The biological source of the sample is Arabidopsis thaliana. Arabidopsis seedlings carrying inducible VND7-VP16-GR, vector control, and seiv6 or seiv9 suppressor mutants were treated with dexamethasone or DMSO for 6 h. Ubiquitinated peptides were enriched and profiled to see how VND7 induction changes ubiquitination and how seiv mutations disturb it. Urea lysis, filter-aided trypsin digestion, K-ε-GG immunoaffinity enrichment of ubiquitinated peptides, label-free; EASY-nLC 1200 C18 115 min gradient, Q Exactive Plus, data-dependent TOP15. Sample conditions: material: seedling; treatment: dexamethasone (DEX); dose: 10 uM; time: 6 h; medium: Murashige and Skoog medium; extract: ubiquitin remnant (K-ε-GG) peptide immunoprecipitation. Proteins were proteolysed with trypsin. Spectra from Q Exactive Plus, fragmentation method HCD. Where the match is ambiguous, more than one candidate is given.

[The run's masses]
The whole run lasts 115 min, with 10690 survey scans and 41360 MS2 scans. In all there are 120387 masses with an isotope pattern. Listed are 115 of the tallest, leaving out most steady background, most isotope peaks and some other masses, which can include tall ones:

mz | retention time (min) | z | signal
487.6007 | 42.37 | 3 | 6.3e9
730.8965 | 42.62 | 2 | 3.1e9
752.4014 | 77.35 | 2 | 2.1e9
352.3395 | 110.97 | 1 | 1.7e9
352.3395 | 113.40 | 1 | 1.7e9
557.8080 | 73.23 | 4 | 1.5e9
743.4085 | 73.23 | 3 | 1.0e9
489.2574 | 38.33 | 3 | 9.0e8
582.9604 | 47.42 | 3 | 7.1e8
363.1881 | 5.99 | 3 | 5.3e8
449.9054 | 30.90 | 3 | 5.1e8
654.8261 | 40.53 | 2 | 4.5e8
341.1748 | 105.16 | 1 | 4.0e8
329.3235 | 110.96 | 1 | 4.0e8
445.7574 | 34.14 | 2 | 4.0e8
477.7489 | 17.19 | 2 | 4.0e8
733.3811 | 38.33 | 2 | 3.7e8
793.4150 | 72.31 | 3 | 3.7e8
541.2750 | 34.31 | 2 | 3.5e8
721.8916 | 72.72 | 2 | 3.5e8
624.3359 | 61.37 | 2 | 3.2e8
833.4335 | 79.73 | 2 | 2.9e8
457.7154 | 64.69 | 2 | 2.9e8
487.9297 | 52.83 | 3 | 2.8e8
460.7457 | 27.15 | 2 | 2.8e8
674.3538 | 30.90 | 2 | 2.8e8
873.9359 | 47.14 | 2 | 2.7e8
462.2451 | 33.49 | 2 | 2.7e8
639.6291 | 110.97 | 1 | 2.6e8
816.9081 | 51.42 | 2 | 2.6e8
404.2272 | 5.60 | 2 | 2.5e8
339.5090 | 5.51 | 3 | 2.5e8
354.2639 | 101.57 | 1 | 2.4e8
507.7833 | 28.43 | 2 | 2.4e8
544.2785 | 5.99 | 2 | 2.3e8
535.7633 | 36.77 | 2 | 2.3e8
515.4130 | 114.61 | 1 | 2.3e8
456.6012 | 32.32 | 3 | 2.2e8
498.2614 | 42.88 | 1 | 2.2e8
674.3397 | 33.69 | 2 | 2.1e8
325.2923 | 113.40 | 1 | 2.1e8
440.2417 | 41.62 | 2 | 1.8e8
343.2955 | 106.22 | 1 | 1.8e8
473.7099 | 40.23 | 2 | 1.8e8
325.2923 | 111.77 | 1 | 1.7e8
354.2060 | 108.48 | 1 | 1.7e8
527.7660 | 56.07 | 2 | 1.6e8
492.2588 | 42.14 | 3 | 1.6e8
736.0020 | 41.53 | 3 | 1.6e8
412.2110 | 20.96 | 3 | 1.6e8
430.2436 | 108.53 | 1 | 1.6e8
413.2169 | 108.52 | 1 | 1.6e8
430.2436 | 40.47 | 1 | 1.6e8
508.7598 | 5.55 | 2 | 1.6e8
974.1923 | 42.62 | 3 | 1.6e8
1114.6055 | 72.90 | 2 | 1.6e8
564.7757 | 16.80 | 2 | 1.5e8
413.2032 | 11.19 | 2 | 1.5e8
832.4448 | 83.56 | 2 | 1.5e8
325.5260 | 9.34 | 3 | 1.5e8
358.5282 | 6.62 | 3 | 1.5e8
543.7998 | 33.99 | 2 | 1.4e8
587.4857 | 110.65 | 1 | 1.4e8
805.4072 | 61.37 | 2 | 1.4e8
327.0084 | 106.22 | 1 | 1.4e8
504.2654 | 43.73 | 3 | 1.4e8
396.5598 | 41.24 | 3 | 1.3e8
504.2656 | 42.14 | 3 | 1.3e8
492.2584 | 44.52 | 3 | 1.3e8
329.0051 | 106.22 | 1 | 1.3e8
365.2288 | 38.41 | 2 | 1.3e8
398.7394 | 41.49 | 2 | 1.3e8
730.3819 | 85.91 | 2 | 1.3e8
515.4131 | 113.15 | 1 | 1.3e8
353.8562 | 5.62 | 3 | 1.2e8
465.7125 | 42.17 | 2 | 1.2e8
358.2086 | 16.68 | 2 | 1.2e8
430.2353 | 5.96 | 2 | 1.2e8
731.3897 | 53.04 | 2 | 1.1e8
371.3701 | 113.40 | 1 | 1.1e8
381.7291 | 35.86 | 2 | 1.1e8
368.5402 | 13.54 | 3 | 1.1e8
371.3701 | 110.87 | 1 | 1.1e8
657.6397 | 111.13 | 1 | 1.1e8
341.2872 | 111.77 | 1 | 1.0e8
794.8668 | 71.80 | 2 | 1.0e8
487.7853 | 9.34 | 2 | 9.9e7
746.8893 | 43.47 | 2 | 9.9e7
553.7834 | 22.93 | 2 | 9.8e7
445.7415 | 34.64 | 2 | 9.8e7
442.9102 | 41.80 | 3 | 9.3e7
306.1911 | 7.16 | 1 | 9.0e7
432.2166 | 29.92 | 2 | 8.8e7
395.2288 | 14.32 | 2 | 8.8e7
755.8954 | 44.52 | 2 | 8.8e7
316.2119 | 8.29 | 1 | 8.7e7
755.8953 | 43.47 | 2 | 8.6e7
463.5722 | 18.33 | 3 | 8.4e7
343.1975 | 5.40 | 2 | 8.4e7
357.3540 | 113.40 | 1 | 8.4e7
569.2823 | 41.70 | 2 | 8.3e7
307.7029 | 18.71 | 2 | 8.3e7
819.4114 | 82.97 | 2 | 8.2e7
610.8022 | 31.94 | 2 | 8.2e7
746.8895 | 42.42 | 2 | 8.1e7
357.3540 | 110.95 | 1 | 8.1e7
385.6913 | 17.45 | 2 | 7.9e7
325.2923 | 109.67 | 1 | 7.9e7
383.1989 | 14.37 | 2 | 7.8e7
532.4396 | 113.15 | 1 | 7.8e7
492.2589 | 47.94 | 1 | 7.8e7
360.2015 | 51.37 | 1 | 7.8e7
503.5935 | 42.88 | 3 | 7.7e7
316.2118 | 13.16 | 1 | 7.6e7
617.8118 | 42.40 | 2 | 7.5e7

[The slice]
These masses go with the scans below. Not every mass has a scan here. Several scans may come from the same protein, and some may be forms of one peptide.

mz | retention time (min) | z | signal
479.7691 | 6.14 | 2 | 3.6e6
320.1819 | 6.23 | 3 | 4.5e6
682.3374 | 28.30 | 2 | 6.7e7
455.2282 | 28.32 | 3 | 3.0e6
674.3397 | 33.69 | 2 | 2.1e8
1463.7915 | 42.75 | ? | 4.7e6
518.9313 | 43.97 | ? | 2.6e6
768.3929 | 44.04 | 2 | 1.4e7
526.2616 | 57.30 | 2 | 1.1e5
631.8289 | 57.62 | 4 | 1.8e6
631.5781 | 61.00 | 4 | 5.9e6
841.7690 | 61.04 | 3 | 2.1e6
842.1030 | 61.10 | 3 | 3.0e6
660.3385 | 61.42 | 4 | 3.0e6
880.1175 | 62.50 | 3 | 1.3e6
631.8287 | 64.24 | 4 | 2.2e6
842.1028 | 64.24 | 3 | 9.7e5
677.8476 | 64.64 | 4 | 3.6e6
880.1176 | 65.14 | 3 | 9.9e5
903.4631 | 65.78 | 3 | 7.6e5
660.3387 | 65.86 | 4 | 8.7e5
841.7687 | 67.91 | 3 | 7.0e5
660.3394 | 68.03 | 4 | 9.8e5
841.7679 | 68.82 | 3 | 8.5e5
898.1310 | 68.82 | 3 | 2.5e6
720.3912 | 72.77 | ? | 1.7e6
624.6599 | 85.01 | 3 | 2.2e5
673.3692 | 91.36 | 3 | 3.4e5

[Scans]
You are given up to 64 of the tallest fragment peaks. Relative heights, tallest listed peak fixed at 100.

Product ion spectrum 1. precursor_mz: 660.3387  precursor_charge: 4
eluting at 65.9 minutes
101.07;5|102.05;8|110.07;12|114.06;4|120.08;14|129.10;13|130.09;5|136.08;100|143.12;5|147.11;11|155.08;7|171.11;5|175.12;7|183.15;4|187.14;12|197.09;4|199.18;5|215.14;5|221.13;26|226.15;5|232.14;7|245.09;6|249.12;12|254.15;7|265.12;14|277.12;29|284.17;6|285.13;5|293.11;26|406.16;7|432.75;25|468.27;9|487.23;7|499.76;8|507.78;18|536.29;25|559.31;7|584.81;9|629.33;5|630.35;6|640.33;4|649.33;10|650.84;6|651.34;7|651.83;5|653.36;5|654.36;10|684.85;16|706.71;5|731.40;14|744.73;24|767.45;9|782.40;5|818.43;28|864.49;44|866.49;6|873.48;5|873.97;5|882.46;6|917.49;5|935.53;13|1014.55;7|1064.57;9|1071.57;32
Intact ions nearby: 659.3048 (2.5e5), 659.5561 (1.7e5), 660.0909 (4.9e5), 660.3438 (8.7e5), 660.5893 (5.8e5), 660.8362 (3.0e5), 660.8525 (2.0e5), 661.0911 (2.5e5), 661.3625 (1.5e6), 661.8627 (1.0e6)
Marked peaks: immonium Q = 101.07 | immonium E = 102.05 | immonium H = 110.07 | y1-H2O = 129.10 | y1-NH3 = 130.09 | immonium Y = 136.08 | y1 = 147.11 | b2 = 245.09 | y2 = 284.17 | y7^2 = 432.75 | y8^2 = 468.27 | y12^2 = 653.36 | y5 = 654.36 | y6 = 767.45 | y7 = 864.49 | y15^2 = 873.48 | y8 = 935.53 | y9 = 1064.57
First choice: [Acetyl]-MAYEPMKPTK[GG]AGLEAPLEQIHK
Confidence in the match: 80%
Next best: [Acetyl]-MAYEPMK[GG]PTKAGLEAPLEQIHK [10%]
Same sequence; the site is what is uncertain.
Protein: Small ribosomal subunit protein uS10y (RPS20B, Q9STY6)

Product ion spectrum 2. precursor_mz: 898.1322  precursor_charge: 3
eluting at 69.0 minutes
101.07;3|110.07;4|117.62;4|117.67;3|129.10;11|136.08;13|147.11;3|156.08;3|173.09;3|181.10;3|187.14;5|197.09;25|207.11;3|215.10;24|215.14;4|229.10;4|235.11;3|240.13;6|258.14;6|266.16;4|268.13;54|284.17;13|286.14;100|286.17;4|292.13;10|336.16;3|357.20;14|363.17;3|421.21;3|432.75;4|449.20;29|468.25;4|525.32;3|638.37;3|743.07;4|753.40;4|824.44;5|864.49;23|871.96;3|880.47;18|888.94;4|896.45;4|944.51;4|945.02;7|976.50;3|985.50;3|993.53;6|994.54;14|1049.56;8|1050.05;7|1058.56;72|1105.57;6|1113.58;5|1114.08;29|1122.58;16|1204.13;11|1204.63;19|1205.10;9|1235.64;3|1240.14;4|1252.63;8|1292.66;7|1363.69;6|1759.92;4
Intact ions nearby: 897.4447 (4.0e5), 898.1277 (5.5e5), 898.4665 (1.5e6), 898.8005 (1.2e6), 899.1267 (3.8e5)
Marked peaks: immonium Q = 101.07 | immonium H = 110.07 | y1-H2O = 129.10 | immonium Y = 136.08 | y1 = 147.11 | internal-TA = 173.09 | b2-H2O = 197.09 | internal-AY-CO = 207.11 | b2 = 215.10 | internal-PM = 229.10 | internal-AY = 235.11 | a3 = 258.14 | y2-H2O = 266.16 | b3-H2O = 268.13 | y2 = 284.17 | b3 = 286.14 | internal-YQ = 292.13 | internal-TAY = 336.16 | internal-PMK = 357.20 | internal-AYQ = 363.17 | a4 = 421.21 | y7^2 = 432.75 | b4 = 449.20 | y4 = 525.32 | internal-PGK[GG]AGL = 638.37 | internal-PMKPGK[GG] = 753.40 | y7 = 864.49 | y15-NH3^2 = 871.96 | y15^2 = 880.47 | y16^2 = 944.51 | y16^2 isotope = 945.02 | y8-NH3 = 976.50 | y8 = 993.53 | y18-H2O^2 = 1049.56 | y18-NH3^2 = 1050.05 | y18^2 = 1058.56 | y19-H2O^2 = 1113.58 | y19-NH3^2 = 1114.08 | y9 = 1122.58 | y20^2 = 1204.13 | y20^2 isotope = 1204.63 | b21^2 = 1205.10 | y11 = 1292.66 | y15 = 1759.92
First choice: [Acetyl]-ATAYQPMKPGK[GG]AGLEEPLEQIHK
Confidence in the match: 99%
Next best: nothing close
Protein: Small ribosomal subunit protein uS10z/uS10x (RPS20A, P49200)

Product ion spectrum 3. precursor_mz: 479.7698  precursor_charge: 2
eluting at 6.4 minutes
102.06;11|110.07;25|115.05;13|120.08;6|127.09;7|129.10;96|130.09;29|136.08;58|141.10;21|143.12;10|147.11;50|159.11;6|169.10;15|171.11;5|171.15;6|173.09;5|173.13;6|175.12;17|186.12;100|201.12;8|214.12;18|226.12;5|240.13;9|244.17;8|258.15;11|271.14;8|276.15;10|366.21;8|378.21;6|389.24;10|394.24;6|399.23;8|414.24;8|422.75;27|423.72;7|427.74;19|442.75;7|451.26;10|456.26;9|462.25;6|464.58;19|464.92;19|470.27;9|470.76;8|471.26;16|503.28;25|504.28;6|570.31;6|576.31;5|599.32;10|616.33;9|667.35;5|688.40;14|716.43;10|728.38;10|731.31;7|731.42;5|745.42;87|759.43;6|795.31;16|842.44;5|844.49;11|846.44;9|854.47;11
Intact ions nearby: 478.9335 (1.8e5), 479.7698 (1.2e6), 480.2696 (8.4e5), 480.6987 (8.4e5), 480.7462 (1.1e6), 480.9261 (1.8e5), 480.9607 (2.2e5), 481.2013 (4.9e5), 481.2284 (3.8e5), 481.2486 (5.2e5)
Marked peaks: immonium E = 102.06 | y1-H2O = 129.10 | y1-NH3 = 130.09 | y1 = 147.11 | a2 = 186.12 | b2 = 214.12 | y2-H2O = 258.15 | y2 = 276.15 | y3 = 389.24 | y6-NH3^2 = 414.24 | y6^2 = 422.75 | b3 = 456.26 | internal-K[GG]NL = 470.27 | prec-H2O^2 = 470.76 | prec-NH3^2 = 471.26 | y4 = 503.28 | internal-K[GG]NLE = 599.32 | y5-NH3 = 728.38 | y5 = 745.42 | y6 = 844.49
First choice: NVK[GG]NLEK
Confidence in the match: 99%
Next best: nothing close
Protein: Small ribosomal subunit protein uS10z/uS10x (RPS20A, P49200) (or a close relative)

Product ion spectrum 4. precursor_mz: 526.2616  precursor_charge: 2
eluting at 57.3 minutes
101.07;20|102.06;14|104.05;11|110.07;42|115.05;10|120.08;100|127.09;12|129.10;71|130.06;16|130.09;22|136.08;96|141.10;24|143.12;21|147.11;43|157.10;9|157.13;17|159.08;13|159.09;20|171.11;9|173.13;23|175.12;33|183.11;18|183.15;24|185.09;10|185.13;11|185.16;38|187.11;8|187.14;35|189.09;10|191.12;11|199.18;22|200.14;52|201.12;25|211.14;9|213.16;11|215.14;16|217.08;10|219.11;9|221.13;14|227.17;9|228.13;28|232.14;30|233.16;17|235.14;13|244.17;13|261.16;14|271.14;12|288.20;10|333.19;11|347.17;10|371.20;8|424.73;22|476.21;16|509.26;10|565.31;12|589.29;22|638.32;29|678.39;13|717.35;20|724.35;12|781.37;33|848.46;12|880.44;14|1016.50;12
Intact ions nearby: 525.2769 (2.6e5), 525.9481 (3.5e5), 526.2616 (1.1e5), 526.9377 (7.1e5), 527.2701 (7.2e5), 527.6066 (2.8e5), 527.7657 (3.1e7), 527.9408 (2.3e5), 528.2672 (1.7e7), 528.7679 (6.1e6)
Marked peaks: y1-H2O = 129.10 | y1-NH3 = 130.09 | immonium Y = 136.08 | y1 = 147.11 | y2-NH3 = 187.11 | y3 = 261.16 | b3 = 271.14 | y6 = 781.37 | y7 = 880.44
First choice: NGVYK[GG]DGGK
Confidence in the match: 50%
Next best: nothing close
Protein: Uncharacterized protein (AN1_LOCUS3483, A0A654EF86), if the peptide is right

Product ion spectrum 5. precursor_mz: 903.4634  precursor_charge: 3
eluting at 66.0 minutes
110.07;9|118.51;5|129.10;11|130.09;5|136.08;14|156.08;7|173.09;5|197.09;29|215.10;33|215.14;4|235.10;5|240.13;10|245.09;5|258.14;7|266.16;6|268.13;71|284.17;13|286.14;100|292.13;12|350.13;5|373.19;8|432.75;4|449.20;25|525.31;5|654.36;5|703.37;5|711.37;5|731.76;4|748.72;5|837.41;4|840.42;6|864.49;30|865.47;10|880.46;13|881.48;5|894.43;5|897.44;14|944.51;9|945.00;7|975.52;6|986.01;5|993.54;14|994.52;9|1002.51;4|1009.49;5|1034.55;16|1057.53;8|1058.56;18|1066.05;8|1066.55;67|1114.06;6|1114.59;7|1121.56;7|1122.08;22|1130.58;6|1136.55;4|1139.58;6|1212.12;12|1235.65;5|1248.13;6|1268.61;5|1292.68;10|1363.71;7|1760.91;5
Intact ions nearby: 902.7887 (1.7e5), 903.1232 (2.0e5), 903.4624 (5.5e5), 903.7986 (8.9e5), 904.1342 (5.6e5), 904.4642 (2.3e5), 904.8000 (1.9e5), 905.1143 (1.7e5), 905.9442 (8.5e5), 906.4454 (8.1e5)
Compared with scan 2, the neutral mass is about 15.99 Da heavier. Shared peaks include scan 2's y2, y4, y7, y7^2, y8, y11, y15^2 and y16^2. Moved by the same mass, divided by the ion's charge: that scan's y18^2 to 1066.55, y20^2 to 1212.12.
Marked peaks: immonium H = 110.07 | y1-H2O = 129.10 | y1-NH3 = 130.09 | immonium Y = 136.08 | internal-TA = 173.09 | b2-H2O = 197.09 | b2 = 215.10 | internal-AY = 235.10 | internal-PM[Oxidation] = 245.09 | a3 = 258.14 | y2-H2O = 266.16 | b3-H2O = 268.13 | y2 = 284.17 | b3 = 286.14 | internal-YQ = 292.13 | internal-PM[Oxidation]K = 373.19 | y7^2 = 432.75 | b4 = 449.20 | y4 = 525.31 | y5 = 654.36 | y7 = 864.49 | y15^2 = 880.46 | prec-H2O^3 = 897.44 | y16^2 = 944.51 | y8-H2O = 975.52 | y8 = 993.54 | y18-CH4SO^2 = 1034.55 | y18^2 = 1066.55 | y19-NH3^2 = 1122.08 | y19^2 = 1130.58 | y20^2 = 1212.12 | y10 = 1235.65 | y11 = 1292.68 | y12 = 1363.71
First choice: [Acetyl]-ATAYQPM[Oxidation]KPGK[GG]AGLEEPLEQIHK
Confidence in the match: 95%
Next best: nothing close
Protein: Small ribosomal subunit protein uS10z/uS10x (RPS20A, P49200)

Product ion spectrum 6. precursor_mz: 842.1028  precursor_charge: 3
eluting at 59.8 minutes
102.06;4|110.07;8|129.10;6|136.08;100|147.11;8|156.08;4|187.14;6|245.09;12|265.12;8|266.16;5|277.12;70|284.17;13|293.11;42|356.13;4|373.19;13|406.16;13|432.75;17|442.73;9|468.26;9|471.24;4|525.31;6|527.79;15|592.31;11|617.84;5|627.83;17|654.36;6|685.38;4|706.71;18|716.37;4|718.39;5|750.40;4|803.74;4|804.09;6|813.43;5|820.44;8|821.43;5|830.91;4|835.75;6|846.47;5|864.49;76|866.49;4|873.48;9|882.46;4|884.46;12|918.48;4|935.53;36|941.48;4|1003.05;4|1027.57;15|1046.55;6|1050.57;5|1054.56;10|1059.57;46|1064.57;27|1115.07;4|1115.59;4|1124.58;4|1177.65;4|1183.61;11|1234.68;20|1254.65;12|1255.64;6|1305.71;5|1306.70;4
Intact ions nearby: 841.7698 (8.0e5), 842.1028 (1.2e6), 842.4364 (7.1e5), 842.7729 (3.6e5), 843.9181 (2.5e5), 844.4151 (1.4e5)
Marked peaks: immonium E = 102.06 | immonium H = 110.07 | y1-H2O = 129.10 | immonium Y = 136.08 | y1 = 147.11 | b2 = 245.09 | internal-YE-CO = 265.12 | y2-H2O = 266.16 | y2 = 284.17 | internal-YE = 293.11 | y7^2 = 432.75 | y8^2 = 468.26 | y4 = 525.31 | y11^2 = 617.84 | y5 = 654.36 | internal-PLEQIH = 718.39 | b15^2 = 830.91 | y7 = 864.49 | y8 = 935.53 | y9-H2O = 1046.55 | y19-NH3^2 = 1050.57 | y9 = 1064.57 | y10 = 1177.65 | y11 = 1234.68 | y12 = 1305.71
First choice: [Acetyl]-MAYEPMKPTKAGLEAPLEQIHK
Confidence in the match: 99%
Next best: nothing close
Protein: Small ribosomal subunit protein uS10y (RPS20B, Q9STY6)

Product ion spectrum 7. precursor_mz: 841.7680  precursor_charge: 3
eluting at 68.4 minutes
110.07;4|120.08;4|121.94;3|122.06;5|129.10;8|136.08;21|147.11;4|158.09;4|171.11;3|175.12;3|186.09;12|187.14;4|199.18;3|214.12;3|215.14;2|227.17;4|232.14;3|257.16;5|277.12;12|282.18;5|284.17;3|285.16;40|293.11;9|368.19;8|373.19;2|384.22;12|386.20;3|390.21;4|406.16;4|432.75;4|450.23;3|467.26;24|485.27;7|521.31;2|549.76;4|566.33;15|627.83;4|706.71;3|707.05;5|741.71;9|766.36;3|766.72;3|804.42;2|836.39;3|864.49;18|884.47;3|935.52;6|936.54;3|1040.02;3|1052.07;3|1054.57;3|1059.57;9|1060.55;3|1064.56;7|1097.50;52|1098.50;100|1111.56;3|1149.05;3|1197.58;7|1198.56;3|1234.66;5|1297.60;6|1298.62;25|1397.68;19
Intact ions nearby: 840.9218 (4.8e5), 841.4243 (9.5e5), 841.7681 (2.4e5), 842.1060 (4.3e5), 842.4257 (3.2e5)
Compared with scan 6, this peptide measures about 1.00 Da lighter. Shared peaks include scan 6's y1, y2, y7, y7^2, y8, y9 and y11.
Marked peaks: immonium H = 110.07 | y1-H2O = 129.10 | immonium Y = 136.08 | y1 = 147.11 | b2 = 277.12 | y2 = 284.17 | y6^2 = 384.22 | b3 = 406.16 | y7^2 = 432.75 | y18^3 = 706.71 | y18^3 isotope = 707.05 | y7 = 864.49 | y8 = 935.52 | y18^2 = 1059.57 | y9 = 1064.56 | b19-H2O^2 = 1111.56 | y11 = 1234.66
First choice: [Acetyl]-AYEPM[Oxidation]KPTK[GG]AGLEAPLEQIHK
Confidence in the match: 60%
Next best: [Acetyl]-AYEPM[Oxidation]K[GG]PTKAGLEAPLEQIHK [30%]
Same sequence; the site is what is uncertain.
Protein: Small ribosomal subunit protein uS10y (RPS20B, Q9STY6)

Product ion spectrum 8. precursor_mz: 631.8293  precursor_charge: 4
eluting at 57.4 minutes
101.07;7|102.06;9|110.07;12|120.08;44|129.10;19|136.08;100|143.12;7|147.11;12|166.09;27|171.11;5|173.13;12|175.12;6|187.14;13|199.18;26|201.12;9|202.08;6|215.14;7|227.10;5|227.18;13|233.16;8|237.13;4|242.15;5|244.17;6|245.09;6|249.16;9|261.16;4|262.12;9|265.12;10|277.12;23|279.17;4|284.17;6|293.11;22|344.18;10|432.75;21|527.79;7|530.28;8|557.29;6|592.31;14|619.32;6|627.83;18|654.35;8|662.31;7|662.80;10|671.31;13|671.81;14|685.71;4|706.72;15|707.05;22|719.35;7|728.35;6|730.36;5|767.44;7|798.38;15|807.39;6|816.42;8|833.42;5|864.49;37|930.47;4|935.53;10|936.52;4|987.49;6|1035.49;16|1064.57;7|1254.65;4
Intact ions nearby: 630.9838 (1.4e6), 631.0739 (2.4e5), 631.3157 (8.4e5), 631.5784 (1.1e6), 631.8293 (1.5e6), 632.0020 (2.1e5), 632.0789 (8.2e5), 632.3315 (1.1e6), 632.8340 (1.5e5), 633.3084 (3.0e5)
Same neutral mass as scan 6, at another charge, but 2 min earlier. Shared peaks include that scan's b2, y1, y2, y5, y7, y7^2, y8 and y9.
Marked peaks: immonium Q = 101.07 | immonium E = 102.06 | immonium H = 110.07 | y1-H2O = 129.10 | immonium Y = 136.08 | y1 = 147.11 | internal-AGL = 242.15 | b2 = 245.09 | y2 = 284.17 | y7^2 = 432.75 | y5 = 654.35 | y6 = 767.44 | y7 = 864.49 | y8 = 935.53 | y9 = 1064.57
First choice: [Acetyl]-MAYEPMKPTKAGLEAPLEQIHK
Confidence in the match: 90%
Next best: nothing close
Protein: Small ribosomal subunit protein uS10y (RPS20B, Q9STY6)

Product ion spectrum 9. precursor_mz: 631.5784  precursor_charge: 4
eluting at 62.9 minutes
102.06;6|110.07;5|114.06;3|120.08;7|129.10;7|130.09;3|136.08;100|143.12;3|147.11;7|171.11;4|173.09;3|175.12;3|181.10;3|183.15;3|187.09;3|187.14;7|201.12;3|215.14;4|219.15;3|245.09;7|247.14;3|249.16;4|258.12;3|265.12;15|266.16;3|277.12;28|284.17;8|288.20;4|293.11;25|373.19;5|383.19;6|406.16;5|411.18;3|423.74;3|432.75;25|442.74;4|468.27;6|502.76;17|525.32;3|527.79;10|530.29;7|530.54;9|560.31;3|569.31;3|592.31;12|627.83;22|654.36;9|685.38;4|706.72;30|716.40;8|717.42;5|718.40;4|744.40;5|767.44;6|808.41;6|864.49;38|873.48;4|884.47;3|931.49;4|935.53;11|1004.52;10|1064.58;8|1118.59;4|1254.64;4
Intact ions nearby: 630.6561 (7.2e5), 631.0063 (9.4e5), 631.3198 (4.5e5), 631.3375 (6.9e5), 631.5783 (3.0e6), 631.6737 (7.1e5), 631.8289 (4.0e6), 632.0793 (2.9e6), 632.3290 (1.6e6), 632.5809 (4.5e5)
Against scan 6, this peptide measures about 1.00 Da lighter. Recurring here: that scan's y2, y4, y5, y7, y7^2, y8, y8^2 and y9.
Marked peaks: immonium E = 102.06 | immonium H = 110.07 | b1 = 114.06 | y1-H2O = 129.10 | y1-NH3 = 130.09 | immonium Y = 136.08 | internal-GL-CO = 143.12 | y1 = 147.11 | internal-GL = 171.11 | internal-PM[Oxidation] = 245.09 | internal-YE-CO = 265.12 | y2-H2O = 266.16 | b2 = 277.12 | y2 = 284.17 | internal-YE = 293.11 | internal-PM[Oxidation]K = 373.19 | b3 = 406.16 | y7-H2O^2 = 423.74 | y7^2 = 432.75 | y8^2 = 468.27 | y4 = 525.32 | y18^4 = 530.29 | y18^4 isotope = 530.54 | y5 = 654.36 | y18^3 = 706.72 | y6 = 767.44 | y7 = 864.49 | y15^2 = 873.48 | y8 = 935.53 | y9 = 1064.58
First choice: [Acetyl]-AYEPM[Oxidation]KPTK[GG]AGLEAPLEQIHK
Confidence in the match: 65%
Next best: [Acetyl]-AYEPM[Oxidation]K[GG]PTKAGLEAPLEQIHK [35%]
Same sequence; the site is what is uncertain.
Protein: Small ribosomal subunit protein uS10y (RPS20B, Q9STY6)

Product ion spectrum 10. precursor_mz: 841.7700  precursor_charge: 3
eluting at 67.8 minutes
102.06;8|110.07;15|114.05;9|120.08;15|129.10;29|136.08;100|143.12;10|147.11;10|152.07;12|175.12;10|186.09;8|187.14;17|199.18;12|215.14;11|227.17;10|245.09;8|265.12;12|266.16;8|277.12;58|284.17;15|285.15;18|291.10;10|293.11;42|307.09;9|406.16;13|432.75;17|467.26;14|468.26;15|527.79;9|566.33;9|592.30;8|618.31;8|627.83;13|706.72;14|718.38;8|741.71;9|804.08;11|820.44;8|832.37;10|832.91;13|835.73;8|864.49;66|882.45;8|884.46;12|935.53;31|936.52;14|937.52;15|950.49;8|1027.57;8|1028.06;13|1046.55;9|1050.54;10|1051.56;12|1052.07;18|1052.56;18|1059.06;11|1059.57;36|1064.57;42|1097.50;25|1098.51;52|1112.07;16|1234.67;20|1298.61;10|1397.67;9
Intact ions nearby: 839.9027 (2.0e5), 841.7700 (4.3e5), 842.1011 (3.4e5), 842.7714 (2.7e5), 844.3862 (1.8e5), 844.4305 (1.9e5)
Against scan 6, the neutral mass is about 1.00 Da lighter. Shared peaks include scan 6's y1, y2, y7, y7^2, y8, y9 and y11.
Marked peaks: immonium E = 102.06 | immonium H = 110.07 | b1 = 114.05 | y1-H2O = 129.10 | immonium Y = 136.08 | y1 = 147.11 | internal-PM[Oxidation] = 245.09 | internal-YE-CO = 265.12 | y2-H2O = 266.16 | b2 = 277.12 | y2 = 284.17 | internal-YE = 293.11 | b3 = 406.16 | y7^2 = 432.75 | y18^3 = 706.72 | internal-PLEQIH = 718.38 | y20^3 = 804.08 | y7 = 864.49 | y8 = 935.53 | y16^2 = 937.52 | y18-CH4SO^2 = 1027.57 | y18-CH4SO^2 isotope = 1028.06 | y9-H2O = 1046.55 | y18^2 = 1059.57 | y9 = 1064.57 | y11 = 1234.67
First choice: [Acetyl]-AYEPM[Oxidation]K[GG]PTKAGLEAPLEQIHK
Confidence in the match: 50%
Next best: [Acetyl]-AYEPM[Oxidation]KPTK[GG]AGLEAPLEQIHK [50%]
Same sequence; the site is what is uncertain.
Protein: Small ribosomal subunit protein uS10y (RPS20B, Q9STY6)

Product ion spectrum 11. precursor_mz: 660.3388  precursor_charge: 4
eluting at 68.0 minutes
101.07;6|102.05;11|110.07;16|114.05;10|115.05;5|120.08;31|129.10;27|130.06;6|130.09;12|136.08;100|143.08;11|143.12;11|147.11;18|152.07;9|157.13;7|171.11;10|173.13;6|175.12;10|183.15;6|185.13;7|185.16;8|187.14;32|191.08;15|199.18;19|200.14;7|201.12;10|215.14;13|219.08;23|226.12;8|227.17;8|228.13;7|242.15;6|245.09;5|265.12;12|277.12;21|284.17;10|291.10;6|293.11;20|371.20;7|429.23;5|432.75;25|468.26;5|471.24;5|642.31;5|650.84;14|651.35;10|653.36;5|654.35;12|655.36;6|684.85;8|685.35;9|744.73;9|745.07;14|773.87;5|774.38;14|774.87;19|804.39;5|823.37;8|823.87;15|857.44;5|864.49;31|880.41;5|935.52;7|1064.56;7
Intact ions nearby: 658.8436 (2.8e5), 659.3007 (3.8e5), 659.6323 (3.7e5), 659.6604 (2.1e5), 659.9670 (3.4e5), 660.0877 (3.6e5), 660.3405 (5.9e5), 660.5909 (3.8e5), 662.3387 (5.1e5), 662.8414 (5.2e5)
Marked peaks: immonium Q = 101.07 | immonium E = 102.05 | immonium H = 110.07 | y1-H2O = 129.10 | y1-NH3 = 130.09 | immonium Y = 136.08 | y1 = 147.11 | internal-AGL = 242.15 | b2 = 245.09 | y2 = 284.17 | y7^2 = 432.75 | y8^2 = 468.26 | y12^2 = 653.36 | y5 = 654.35 | y7 = 864.49 | y8 = 935.52 | y9 = 1064.56
First choice: [Acetyl]-MAYEPMKPTK[GG]AGLEAPLEQIHK
Confidence in the match: 45%
Next best: [Acetyl]-MAYEPMK[GG]PTKAGLEAPLEQIHK [40%]
Same sequence; the site is what is uncertain.
Protein: Small ribosomal subunit protein uS10y (RPS20B, Q9STY6)

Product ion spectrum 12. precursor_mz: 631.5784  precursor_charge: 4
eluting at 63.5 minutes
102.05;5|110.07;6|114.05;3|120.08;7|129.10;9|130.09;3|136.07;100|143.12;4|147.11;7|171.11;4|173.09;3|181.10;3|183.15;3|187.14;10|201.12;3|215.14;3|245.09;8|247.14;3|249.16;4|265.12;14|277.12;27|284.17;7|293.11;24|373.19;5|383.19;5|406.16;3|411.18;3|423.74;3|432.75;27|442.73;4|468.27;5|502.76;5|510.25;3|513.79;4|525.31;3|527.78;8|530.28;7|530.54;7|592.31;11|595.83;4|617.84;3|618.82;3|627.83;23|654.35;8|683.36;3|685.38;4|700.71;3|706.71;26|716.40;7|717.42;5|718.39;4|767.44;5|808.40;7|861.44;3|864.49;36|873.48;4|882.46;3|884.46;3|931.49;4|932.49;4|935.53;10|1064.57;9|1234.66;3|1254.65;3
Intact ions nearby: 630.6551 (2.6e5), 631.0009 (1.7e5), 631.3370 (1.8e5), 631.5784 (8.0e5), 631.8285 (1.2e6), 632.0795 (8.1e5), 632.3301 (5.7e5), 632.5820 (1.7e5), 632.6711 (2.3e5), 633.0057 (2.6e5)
Compared with scan 6, this peptide measures about 1.00 Da lighter. Shared peaks include that scan's y5, y7, y7^2, y8, y8^2, y9, y11 and y11^2.
Marked peaks: immonium E = 102.05 | immonium H = 110.07 | b1 = 114.05 | y1-H2O = 129.10 | y1-NH3 = 130.09 | immonium Y = 136.07 | internal-GL-CO = 143.12 | y1 = 147.11 | internal-GL = 171.11 | internal-PM[Oxidation] = 245.09 | internal-YE-CO = 265.12 | b2 = 277.12 | y2 = 284.17 | internal-YE = 293.11 | internal-PM[Oxidation]K = 373.19 | b3 = 406.16 | y7-H2O^2 = 423.74 | y7^2 = 432.75 | y8^2 = 468.27 | y4 = 525.31 | y18^4 = 530.28 | y18^4 isotope = 530.54 | y11^2 = 617.84 | y5 = 654.35 | y18^3 = 706.71 | internal-PLEQIH = 718.39 | y6 = 767.44 | y7 = 864.49 | y15^2 = 873.48 | y8 = 935.53 | y9 = 1064.57 | y11 = 1234.66
First choice: [Acetyl]-AYEPM[Oxidation]KPTK[GG]AGLEAPLEQIHK
Confidence in the match: 65%
Next best: [Acetyl]-AYEPM[Oxidation]K[GG]PTKAGLEAPLEQIHK [35%]
Same sequence; the site is what is uncertain.
Protein: Small ribosomal subunit protein uS10y (RPS20B, Q9STY6)

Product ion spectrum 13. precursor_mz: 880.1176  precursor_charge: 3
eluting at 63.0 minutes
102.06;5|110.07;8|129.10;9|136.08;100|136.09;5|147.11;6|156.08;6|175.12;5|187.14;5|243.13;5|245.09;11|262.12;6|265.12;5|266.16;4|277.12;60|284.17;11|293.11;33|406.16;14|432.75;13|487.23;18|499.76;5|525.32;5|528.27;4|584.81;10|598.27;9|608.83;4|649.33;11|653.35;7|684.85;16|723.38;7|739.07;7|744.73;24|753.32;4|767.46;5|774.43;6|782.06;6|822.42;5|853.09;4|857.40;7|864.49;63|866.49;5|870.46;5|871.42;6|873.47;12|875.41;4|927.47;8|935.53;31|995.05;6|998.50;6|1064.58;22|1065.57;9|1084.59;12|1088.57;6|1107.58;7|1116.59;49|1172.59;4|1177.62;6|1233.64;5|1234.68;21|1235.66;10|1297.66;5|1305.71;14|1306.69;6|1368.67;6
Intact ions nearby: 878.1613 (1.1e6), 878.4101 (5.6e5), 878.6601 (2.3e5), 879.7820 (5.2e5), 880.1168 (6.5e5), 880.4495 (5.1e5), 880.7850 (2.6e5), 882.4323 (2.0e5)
Compared with scan 8, the neutral mass is about 114.04 Da heavier. Shared peaks include that scan's b2, y1, y2, y7, y7^2, y8 and y9.
Marked peaks: immonium E = 102.06 | immonium H = 110.07 | y1-H2O = 129.10 | immonium Y = 136.08 | y1 = 147.11 | internal-LE = 243.13 | b2 = 245.09 | internal-YE-CO = 265.12 | y2-H2O = 266.16 | y2 = 284.17 | internal-YE = 293.11 | y7^2 = 432.75 | y4 = 525.32 | y11-H2O^2 = 608.83 | y12^2 = 653.35 | y13^2 = 774.43 | y7 = 864.49 | y15^2 = 873.47 | y8 = 935.53 | y9 = 1064.58 | y19-NH3^2 = 1107.58 | y11 = 1234.68 | y12 = 1305.71
First choice: [Acetyl]-MAYEPMKPTK[GG]AGLEAPLEQIHK
Confidence in the match: 98%
Next best: nothing close
Protein: Small ribosomal subunit protein uS10y (RPS20B, Q9STY6)

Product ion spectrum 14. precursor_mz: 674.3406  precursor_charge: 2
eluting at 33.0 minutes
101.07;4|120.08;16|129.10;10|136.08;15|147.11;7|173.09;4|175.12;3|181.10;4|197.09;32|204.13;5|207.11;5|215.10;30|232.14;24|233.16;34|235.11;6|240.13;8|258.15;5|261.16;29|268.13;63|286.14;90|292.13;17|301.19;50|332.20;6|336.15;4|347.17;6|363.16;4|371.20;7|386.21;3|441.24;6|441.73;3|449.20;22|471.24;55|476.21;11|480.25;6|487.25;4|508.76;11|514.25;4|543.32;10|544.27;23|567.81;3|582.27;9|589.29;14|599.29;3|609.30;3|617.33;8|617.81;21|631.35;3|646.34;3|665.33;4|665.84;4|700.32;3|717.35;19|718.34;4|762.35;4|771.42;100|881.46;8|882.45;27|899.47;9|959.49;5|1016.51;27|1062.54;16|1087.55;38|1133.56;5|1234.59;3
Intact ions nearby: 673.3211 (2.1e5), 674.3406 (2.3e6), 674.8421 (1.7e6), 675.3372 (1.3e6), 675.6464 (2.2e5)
Against scan 2, the neutral mass is about 1344.71 Da lighter. Shared peaks include that scan's b2, b3, b4 and y1. Moved by the same mass, divided by the ion's charge: scan 2's y18^2 to 386.21 (y6^2 here).
Marked peaks: immonium Q = 101.07 | y1-H2O = 129.10 | immonium Y = 136.08 | y1 = 147.11 | internal-TA = 173.09 | b2-H2O = 197.09 | y2 = 204.13 | internal-AY-CO = 207.11 | b2 = 215.10 | internal-AY = 235.11 | a3 = 258.15 | b3-H2O = 268.13 | b3 = 286.14 | internal-YQ = 292.13 | y3 = 301.19 | internal-TAY = 336.15 | internal-AYQ = 363.16 | y6^2 = 386.21 | y7-NH3^2 = 441.73 | b4 = 449.20 | internal-PMK[GG] = 471.24 | y4 = 543.32 | y10-NH3^2 = 609.30 | y10^2 = 617.81 | prec-H2O^2 = 665.33 | prec-H2O^2 isotope = 665.84 | y6 = 771.42 | y7-NH3 = 882.45 | y7 = 899.47 | y8 = 1062.54
First choice: [Acetyl]-ATAYQPMK[GG]PGK
Confidence in the match: 99%
Next best: nothing close
Protein: Small ribosomal subunit protein uS10z/uS10x (RPS20A, P49200)

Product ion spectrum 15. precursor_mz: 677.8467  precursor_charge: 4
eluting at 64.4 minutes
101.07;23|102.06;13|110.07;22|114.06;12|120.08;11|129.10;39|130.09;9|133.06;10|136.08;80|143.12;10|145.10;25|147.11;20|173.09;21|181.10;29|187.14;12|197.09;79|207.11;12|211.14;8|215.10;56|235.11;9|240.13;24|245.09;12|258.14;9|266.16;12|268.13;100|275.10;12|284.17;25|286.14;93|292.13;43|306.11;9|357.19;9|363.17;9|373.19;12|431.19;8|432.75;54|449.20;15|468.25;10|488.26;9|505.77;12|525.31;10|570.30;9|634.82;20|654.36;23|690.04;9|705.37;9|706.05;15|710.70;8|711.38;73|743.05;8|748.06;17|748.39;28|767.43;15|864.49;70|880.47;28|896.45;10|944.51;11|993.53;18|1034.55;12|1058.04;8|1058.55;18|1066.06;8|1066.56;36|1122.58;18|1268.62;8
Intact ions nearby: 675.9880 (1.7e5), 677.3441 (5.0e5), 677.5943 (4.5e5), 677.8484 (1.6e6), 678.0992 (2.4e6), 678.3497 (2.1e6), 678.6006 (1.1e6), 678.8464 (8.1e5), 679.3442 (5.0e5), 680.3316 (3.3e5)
The same neutral mass as scan 5, at another charge, but 2 min earlier. Recurring here: scan 5's y4, y5, y7, y7^2, y8, y15^2, y16^2 and y18^2.
Marked peaks: immonium Q = 101.07 | immonium E = 102.06 | immonium H = 110.07 | b1 = 114.06 | y1-H2O = 129.10 | y1-NH3 = 130.09 | immonium Y = 136.08 | internal-TA-CO = 145.10 | y1 = 147.11 | internal-TA = 173.09 | b2-H2O = 197.09 | internal-AY-CO = 207.11 | internal-PL = 211.14 | b2 = 215.10 | internal-AY = 235.11 | internal-PM[Oxidation] = 245.09 | a3 = 258.14 | y2-H2O = 266.16 | b3-H2O = 268.13 | y2 = 284.17 | b3 = 286.14 | internal-YQ = 292.13 | internal-AYQ = 363.17 | internal-PM[Oxidation]K = 373.19 | b4-H2O = 431.19 | y7^2 = 432.75 | b4 = 449.20 | y8-H2O^2 = 488.26 | y4 = 525.31 | y5 = 654.36 | y18^3 = 711.38 | y7 = 864.49 | y15^2 = 880.47 | y16^2 = 944.51 | y8 = 993.53 | y18-NH3^2 = 1058.04 | y18-NH3^2 isotope = 1058.55 | y18^2 = 1066.56 | y9 = 1122.58
First choice: [Acetyl]-ATAYQPM[Oxidation]KPGK[GG]AGLEEPLEQIHK
Confidence in the match: 90%
Next best: [Acetyl]-ATAYQPM[Oxidation]K[GG]PGKAGLEEPLEQIHK [10%]
Same sequence; the site is what is uncertain.
Protein: Small ribosomal subunit protein uS10z/uS10x (RPS20A, P49200)

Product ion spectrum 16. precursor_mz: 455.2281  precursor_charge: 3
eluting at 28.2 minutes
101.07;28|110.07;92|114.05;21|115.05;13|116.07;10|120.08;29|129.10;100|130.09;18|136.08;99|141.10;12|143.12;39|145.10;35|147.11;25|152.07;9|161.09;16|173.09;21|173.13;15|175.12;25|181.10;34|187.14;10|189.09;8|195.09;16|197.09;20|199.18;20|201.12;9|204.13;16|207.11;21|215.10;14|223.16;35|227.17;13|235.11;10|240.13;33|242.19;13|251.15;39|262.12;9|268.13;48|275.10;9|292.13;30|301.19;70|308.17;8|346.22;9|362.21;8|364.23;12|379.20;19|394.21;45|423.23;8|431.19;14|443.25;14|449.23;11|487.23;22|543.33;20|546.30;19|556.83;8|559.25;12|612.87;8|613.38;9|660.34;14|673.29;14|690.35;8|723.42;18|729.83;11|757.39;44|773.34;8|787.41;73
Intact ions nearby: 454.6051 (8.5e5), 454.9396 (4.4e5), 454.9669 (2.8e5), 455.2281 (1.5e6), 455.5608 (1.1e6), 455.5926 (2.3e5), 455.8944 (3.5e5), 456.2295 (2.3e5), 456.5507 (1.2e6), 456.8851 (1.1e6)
Against scan 14, the neutral mass is about 16.00 Da heavier. Recurring here: scan 14's b2, y1, y2, y3 and y4. Shifted by that mass, divided by the ion's charge: that scan's y6 to 787.41, y6^2 to 394.21.
Marked peaks: immonium Q = 101.07 | b1 = 114.05 | y1-H2O = 129.10 | y1-NH3 = 130.09 | immonium Y = 136.08 | y1 = 147.11 | b2-H2O = 197.09 | y2 = 204.13 | b2 = 215.10 | b3-H2O = 268.13 | y3 = 301.19 | y6^2 = 394.21 | b4-H2O = 431.19 | prec-H2O^3 = 449.23 | internal-PM[Oxidation]K[GG] = 487.23 | y4 = 543.33 | b5-H2O = 559.25 | y5 = 690.35 | y6 = 787.41
First choice: [Acetyl]-ATAYQPM[Oxidation]K[GG]PGK
Confidence in the match: 99%
Next best: nothing close
Protein: Small ribosomal subunit protein uS10z/uS10x (RPS20A, P49200)
Further peaks fit a co-eluting peptide: HLILKPNGSNLR (3+, m/z 454.61): y1 = 175.12 | b2 = 251.15 | b3 = 364.23 | y5 = 546.30 | y6 = 660.34 | y7 = 757.39

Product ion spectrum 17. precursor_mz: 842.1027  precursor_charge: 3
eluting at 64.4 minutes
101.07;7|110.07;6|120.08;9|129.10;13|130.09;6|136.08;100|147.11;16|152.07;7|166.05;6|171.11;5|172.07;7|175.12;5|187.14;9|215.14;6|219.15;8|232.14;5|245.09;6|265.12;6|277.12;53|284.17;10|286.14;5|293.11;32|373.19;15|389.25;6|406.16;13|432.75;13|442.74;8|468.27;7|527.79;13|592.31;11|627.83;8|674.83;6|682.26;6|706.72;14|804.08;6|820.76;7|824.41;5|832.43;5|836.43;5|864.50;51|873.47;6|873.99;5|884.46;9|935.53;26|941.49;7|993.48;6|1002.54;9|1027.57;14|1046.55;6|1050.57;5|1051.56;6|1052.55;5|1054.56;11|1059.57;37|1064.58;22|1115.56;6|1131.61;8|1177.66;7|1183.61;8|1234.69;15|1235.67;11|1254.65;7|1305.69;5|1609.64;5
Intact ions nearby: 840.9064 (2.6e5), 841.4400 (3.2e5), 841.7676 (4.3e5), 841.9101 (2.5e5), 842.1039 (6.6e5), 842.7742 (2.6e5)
Same precursor as scan 6, but 5 min later. Shared peaks include scan 6's y2, y7, y7^2, y8, y8^2, y9, y10 and y11.
Marked peaks: immonium Q = 101.07 | immonium H = 110.07 | y1-H2O = 129.10 | y1-NH3 = 130.09 | immonium Y = 136.08 | y1 = 147.11 | internal-GL = 171.11 | b2 = 245.09 | internal-YE-CO = 265.12 | y2 = 284.17 | internal-YE = 293.11 | y7^2 = 432.75 | y8^2 = 468.27 | prec-NH3^3 = 836.43 | y7 = 864.50 | y8 = 935.53 | y9-H2O = 1046.55 | y19-NH3^2 = 1050.57 | y9 = 1064.58 | y20-H2O^2 = 1131.61 | y10 = 1177.66 | y11 = 1234.69
First choice: [Acetyl]-MAYEPMKPTKAGLEAPLEQIHK
Confidence in the match: 90%
Next best: nothing close
Protein: Small ribosomal subunit protein uS10y (RPS20B, Q9STY6)

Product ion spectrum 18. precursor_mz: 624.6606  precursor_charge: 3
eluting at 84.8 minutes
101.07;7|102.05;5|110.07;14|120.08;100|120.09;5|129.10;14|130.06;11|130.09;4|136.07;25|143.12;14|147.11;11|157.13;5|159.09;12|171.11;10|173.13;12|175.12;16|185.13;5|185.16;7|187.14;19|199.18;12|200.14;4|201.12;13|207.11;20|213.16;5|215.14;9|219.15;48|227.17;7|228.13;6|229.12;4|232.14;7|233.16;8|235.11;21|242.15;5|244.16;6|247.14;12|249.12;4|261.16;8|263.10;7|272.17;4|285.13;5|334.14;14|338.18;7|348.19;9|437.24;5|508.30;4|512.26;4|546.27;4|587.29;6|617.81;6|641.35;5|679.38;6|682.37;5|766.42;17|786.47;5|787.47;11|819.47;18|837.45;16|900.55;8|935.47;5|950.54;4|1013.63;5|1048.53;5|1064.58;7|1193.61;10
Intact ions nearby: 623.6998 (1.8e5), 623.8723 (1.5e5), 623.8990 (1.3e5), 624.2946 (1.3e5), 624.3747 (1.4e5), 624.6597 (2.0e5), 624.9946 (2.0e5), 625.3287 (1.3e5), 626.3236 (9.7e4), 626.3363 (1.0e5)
Marked peaks: immonium E = 102.05 | immonium F = 120.08 | immonium Y = 136.07 | y1 = 175.12 | a2 = 219.15 | b2 = 247.14 | internal-FDA = 334.14 | y2 = 338.18 | y3 = 437.24 | y4 = 679.38 | y11^2 = 682.37 | y5 = 766.42 | y6 = 837.45 | y7 = 950.54 | y8 = 1064.58 | y9 = 1193.61
First choice: FVFDAVENLASK[GG]VYR
Confidence in the match: 99%
Next best: nothing close
Protein: F3I6.21 protein (F3I6.21, O48694)

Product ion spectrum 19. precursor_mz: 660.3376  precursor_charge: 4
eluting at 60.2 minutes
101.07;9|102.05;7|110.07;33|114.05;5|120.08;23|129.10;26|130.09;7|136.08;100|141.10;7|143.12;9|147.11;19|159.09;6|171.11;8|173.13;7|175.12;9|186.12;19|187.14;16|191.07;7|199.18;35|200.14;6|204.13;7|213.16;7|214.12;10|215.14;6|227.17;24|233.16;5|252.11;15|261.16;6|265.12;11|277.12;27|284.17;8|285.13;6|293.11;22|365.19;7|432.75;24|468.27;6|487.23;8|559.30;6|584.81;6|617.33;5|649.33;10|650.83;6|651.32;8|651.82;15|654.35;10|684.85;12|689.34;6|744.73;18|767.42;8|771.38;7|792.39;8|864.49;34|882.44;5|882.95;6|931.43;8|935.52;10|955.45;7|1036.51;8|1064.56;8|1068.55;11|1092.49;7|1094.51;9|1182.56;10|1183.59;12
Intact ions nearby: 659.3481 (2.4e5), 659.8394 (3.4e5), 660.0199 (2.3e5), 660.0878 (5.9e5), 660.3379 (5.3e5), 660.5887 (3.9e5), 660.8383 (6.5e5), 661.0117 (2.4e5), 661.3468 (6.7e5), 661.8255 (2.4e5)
Marked peaks: immonium Q = 101.07 | immonium E = 102.05 | immonium H = 110.07 | y1-H2O = 129.10 | y1-NH3 = 130.09 | immonium Y = 136.08 | y1 = 147.11 | y2 = 284.17 | y7^2 = 432.75 | y8^2 = 468.27 | y5 = 654.35 | y6 = 767.42 | y7 = 864.49 | y8 = 935.52 | y9 = 1064.56
First choice: [Acetyl]-MAYEPMKPTK[GG]AGLEAPLEQIHK
Confidence in the match: 45%
Next best: [Acetyl]-MAYEPMK[GG]PTKAGLEAPLEQIHK [45%]
Same sequence; the site is what is uncertain.
Protein: Small ribosomal subunit protein uS10y (RPS20B, Q9STY6)

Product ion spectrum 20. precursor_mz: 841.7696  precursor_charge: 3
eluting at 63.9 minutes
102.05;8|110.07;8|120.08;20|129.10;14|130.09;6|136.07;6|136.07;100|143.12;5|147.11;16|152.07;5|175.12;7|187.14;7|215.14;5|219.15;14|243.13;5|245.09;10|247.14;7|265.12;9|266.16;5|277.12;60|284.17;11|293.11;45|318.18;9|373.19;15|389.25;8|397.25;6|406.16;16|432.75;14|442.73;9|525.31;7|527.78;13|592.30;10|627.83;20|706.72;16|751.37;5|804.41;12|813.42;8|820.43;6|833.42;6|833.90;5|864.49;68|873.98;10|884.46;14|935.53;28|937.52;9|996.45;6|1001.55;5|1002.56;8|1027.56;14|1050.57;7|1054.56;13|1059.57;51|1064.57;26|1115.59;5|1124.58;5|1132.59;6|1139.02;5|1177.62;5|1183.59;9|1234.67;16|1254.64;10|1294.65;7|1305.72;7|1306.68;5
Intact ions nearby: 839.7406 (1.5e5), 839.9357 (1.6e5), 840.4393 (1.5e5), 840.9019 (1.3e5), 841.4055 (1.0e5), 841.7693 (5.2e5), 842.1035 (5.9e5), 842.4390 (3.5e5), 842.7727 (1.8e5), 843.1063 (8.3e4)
Relative to scan 13, this peptide measures about 115.04 Da lighter. The peaks in common include that scan's y2, y4, y7, y7^2, y8, y9, y11 and y12.
Marked peaks: immonium E = 102.05 | immonium H = 110.07 | y1-H2O = 129.10 | y1-NH3 = 130.09 | immonium Y = 136.07 | y1 = 147.11 | internal-LE-CO = 215.14 | internal-LE = 243.13 | internal-PM[Oxidation] = 245.09 | internal-YE-CO = 265.12 | y2-H2O = 266.16 | b2 = 277.12 | y2 = 284.17 | internal-YE = 293.11 | y3 = 397.25 | b3 = 406.16 | y7^2 = 432.75 | y4 = 525.31 | y18^3 = 706.72 | prec-CH4SO^3 = 820.43 | y7 = 864.49 | y8 = 935.53 | y16^2 = 937.52 | y18-CH4SO^2 = 1027.56 | y18-H2O^2 = 1050.57 | y18^2 = 1059.57 | y9 = 1064.57 | y11 = 1234.67 | y12 = 1305.72
First choice: [Acetyl]-AYEPM[Oxidation]K[GG]PTKAGLEAPLEQIHK
Confidence in the match: 55%
Next best: [Acetyl]-AYEPM[Oxidation]KPTK[GG]AGLEAPLEQIHK [45%]
Same sequence; the site is what is uncertain.
Protein: Small ribosomal subunit protein uS10y (RPS20B, Q9STY6)

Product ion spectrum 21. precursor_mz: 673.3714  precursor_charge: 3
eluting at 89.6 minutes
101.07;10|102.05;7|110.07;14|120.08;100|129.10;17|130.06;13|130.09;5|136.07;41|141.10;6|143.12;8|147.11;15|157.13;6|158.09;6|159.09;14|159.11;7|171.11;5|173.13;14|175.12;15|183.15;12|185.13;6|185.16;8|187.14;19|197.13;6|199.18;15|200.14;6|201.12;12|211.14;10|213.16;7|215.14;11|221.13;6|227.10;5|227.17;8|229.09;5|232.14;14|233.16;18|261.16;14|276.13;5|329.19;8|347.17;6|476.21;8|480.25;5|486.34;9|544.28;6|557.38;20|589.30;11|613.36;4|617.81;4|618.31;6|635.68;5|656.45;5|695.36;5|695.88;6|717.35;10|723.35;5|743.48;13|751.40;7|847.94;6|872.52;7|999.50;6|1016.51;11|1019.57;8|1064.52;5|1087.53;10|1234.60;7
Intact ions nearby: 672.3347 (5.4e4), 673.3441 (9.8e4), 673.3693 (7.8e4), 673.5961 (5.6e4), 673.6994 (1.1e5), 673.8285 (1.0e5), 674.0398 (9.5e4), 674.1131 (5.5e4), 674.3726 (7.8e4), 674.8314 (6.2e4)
Marked peaks: immonium E = 102.05 | immonium H = 110.07 | immonium F = 120.08 | immonium Y = 136.07 | y1-NH3 = 158.09 | y1 = 175.12 | y4 = 486.34 | y5 = 557.38 | y6 = 656.45 | a6 = 695.36 | b6 = 723.35 | y7 = 743.48 | y8 = 872.52 | b8 = 999.50 | y9 = 1019.57
First choice: NPIFNHYLFESVAVLVR
Confidence in the match: 90%
Next best: nothing close
Protein: Exportin-2 (CAS, Q9ZPY7)

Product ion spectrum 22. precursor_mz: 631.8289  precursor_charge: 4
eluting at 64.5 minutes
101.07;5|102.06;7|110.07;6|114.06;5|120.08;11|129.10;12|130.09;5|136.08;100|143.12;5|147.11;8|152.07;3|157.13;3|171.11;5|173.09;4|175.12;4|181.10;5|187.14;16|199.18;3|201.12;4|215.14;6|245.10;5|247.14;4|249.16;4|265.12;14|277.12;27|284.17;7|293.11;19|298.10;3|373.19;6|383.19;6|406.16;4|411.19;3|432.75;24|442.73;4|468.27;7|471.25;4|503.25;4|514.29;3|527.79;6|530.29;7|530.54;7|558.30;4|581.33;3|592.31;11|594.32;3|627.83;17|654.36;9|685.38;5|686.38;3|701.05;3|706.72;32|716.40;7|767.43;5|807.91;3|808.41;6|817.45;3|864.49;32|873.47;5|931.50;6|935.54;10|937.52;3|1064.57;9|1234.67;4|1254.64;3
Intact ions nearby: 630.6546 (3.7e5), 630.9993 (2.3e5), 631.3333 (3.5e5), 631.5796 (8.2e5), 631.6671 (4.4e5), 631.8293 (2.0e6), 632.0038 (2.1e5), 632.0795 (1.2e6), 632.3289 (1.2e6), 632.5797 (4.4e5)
The same neutral mass as scan 6, in a different charge state, but 5 min later. The peaks in common include that scan's y2, y5, y7, y7^2, y8, y8^2, y9 and y11.
Marked peaks: immonium Q = 101.07 | immonium E = 102.06 | immonium H = 110.07 | y1-H2O = 129.10 | y1-NH3 = 130.09 | immonium Y = 136.08 | internal-GL-CO = 143.12 | y1 = 147.11 | internal-GL = 171.11 | b2 = 245.10 | internal-YE-CO = 265.12 | y2 = 284.17 | internal-YE = 293.11 | y7^2 = 432.75 | y8^2 = 468.27 | internal-PLEQI = 581.33 | y5 = 654.36 | y6 = 767.43 | y7 = 864.49 | y8 = 935.54 | y17-NH3^2 = 937.52 | y9 = 1064.57 | y11 = 1234.67
First choice: [Acetyl]-MAYEPMKPTKAGLEAPLEQIHK
Confidence in the match: 90%
Next best: nothing close
Protein: Small ribosomal subunit protein uS10y (RPS20B, Q9STY6)

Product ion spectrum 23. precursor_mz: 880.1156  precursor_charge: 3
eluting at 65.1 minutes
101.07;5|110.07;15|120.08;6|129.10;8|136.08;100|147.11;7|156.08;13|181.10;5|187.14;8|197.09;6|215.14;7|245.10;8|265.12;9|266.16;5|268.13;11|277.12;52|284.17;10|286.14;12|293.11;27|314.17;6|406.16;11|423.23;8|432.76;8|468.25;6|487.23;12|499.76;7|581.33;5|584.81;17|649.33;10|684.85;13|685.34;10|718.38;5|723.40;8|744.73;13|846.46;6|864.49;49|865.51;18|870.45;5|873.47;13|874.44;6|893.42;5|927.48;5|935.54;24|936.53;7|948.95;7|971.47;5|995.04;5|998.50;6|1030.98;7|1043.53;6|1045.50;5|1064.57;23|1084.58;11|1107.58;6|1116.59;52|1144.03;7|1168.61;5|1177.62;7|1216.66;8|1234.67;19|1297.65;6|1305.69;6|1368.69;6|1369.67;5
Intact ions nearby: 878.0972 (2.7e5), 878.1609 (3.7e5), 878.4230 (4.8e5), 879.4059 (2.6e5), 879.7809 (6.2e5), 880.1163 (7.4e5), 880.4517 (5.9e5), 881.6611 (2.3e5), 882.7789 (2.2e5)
Same precursor as scan 13, but 2 min later. The peaks in common include that scan's b2, y1, y2, y7, y9, y11 and y15^2.
Marked peaks: immonium Q = 101.07 | immonium H = 110.07 | y1-H2O = 129.10 | immonium Y = 136.08 | y1 = 147.11 | b2 = 245.10 | y2-H2O = 266.16 | y2 = 284.17 | internal-PLEQI = 581.33 | y7 = 864.49 | y15^2 = 873.47 | prec-NH3^3 = 874.44 | y9 = 1064.57 | y19-NH3^2 = 1107.58 | y11-H2O = 1216.66 | y11 = 1234.67
First choice: [Acetyl]-MAYEPMKPTK[GG]AGLEAPLEQIHK
Confidence in the match: 85%
Next best: nothing close
Protein: Small ribosomal subunit protein uS10y (RPS20B, Q9STY6)

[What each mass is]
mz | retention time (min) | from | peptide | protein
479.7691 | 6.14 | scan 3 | NVK[GG]NLEK | RPS20A (or a close relative)
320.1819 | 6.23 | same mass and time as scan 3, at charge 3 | NVK[GG]NLEK | RPS20A (or a close relative)
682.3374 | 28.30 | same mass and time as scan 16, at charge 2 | [Acetyl]-ATAYQPM[Oxidation]K[GG]PGK | RPS20A
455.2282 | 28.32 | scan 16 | [Acetyl]-ATAYQPM[Oxidation]K[GG]PGK | RPS20A
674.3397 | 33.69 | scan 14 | [Acetyl]-ATAYQPMK[GG]PGK | RPS20A
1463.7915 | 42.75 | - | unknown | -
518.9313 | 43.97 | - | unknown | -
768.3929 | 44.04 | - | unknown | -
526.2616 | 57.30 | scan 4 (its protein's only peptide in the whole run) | NGVYK[GG]DGGK (uncertain) | Uncharacterized protein (A0A654EF86), if the peptide is right (rests on one peptide)
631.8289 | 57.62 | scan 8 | [Acetyl]-MAYEPMKPTKAGLEAPLEQIHK | RPS20B
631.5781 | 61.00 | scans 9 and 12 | [Acetyl]-AYEPM[Oxidation]KPTK[GG]AGLEAPLEQIHK (site uncertain) | RPS20B
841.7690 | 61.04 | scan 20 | [Acetyl]-AYEPM[Oxidation]K[GG]PTKAGLEAPLEQIHK (site uncertain) | RPS20B
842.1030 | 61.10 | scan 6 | [Acetyl]-MAYEPMKPTKAGLEAPLEQIHK | RPS20B
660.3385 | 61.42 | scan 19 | [Acetyl]-MAYEPMKPTK[GG]AGLEAPLEQIHK (site uncertain) | RPS20B
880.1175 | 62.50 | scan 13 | [Acetyl]-MAYEPMKPTK[GG]AGLEAPLEQIHK | RPS20B
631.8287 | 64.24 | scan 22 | [Acetyl]-MAYEPMKPTKAGLEAPLEQIHK | RPS20B
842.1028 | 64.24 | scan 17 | [Acetyl]-MAYEPMKPTKAGLEAPLEQIHK | RPS20B
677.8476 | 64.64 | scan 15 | [Acetyl]-ATAYQPM[Oxidation]KPGK[GG]AGLEEPLEQIHK (site uncertain) | RPS20A
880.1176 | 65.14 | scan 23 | [Acetyl]-MAYEPMKPTK[GG]AGLEAPLEQIHK | RPS20B
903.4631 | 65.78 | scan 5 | [Acetyl]-ATAYQPM[Oxidation]KPGK[GG]AGLEEPLEQIHK | RPS20A
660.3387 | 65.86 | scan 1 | [Acetyl]-MAYEPMKPTK[GG]AGLEAPLEQIHK (site uncertain) | RPS20B
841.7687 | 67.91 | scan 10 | [Acetyl]-AYEPM[Oxidation]K[GG]PTKAGLEAPLEQIHK (site uncertain) | RPS20B
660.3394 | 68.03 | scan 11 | [Acetyl]-MAYEPMKPTK[GG]AGLEAPLEQIHK (site uncertain) | RPS20B
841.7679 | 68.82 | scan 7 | [Acetyl]-AYEPM[Oxidation]KPTK[GG]AGLEAPLEQIHK (site uncertain) | RPS20B
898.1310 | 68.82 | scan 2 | [Acetyl]-ATAYQPMKPGK[GG]AGLEEPLEQIHK | RPS20A
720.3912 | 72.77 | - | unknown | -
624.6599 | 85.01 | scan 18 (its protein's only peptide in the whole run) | FVFDAVENLASK[GG]VYR | F3I6.21 (rests on one peptide)
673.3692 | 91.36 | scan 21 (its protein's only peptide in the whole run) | NPIFNHYLFESVAVLVR | CAS (rests on one peptide)

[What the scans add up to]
- Scans 1, 6, 7, 8, 9, 10, 11, 12, 13, 17, 19, 20, 22 and 23: 2 peptides of Small ribosomal subunit protein uS10y (RPS20B, Q9STY6). These scans cover residues 1-22 of its 122 residues.
- Scans 2, 3, 5, 14, 15 and 16: 3 peptides of Small ribosomal subunit protein uS10z/uS10x (RPS20A, P49200). These scans cover residues 2-24 and 33-39 of its 124 residues. 1 of the peptides could also come from a close relative.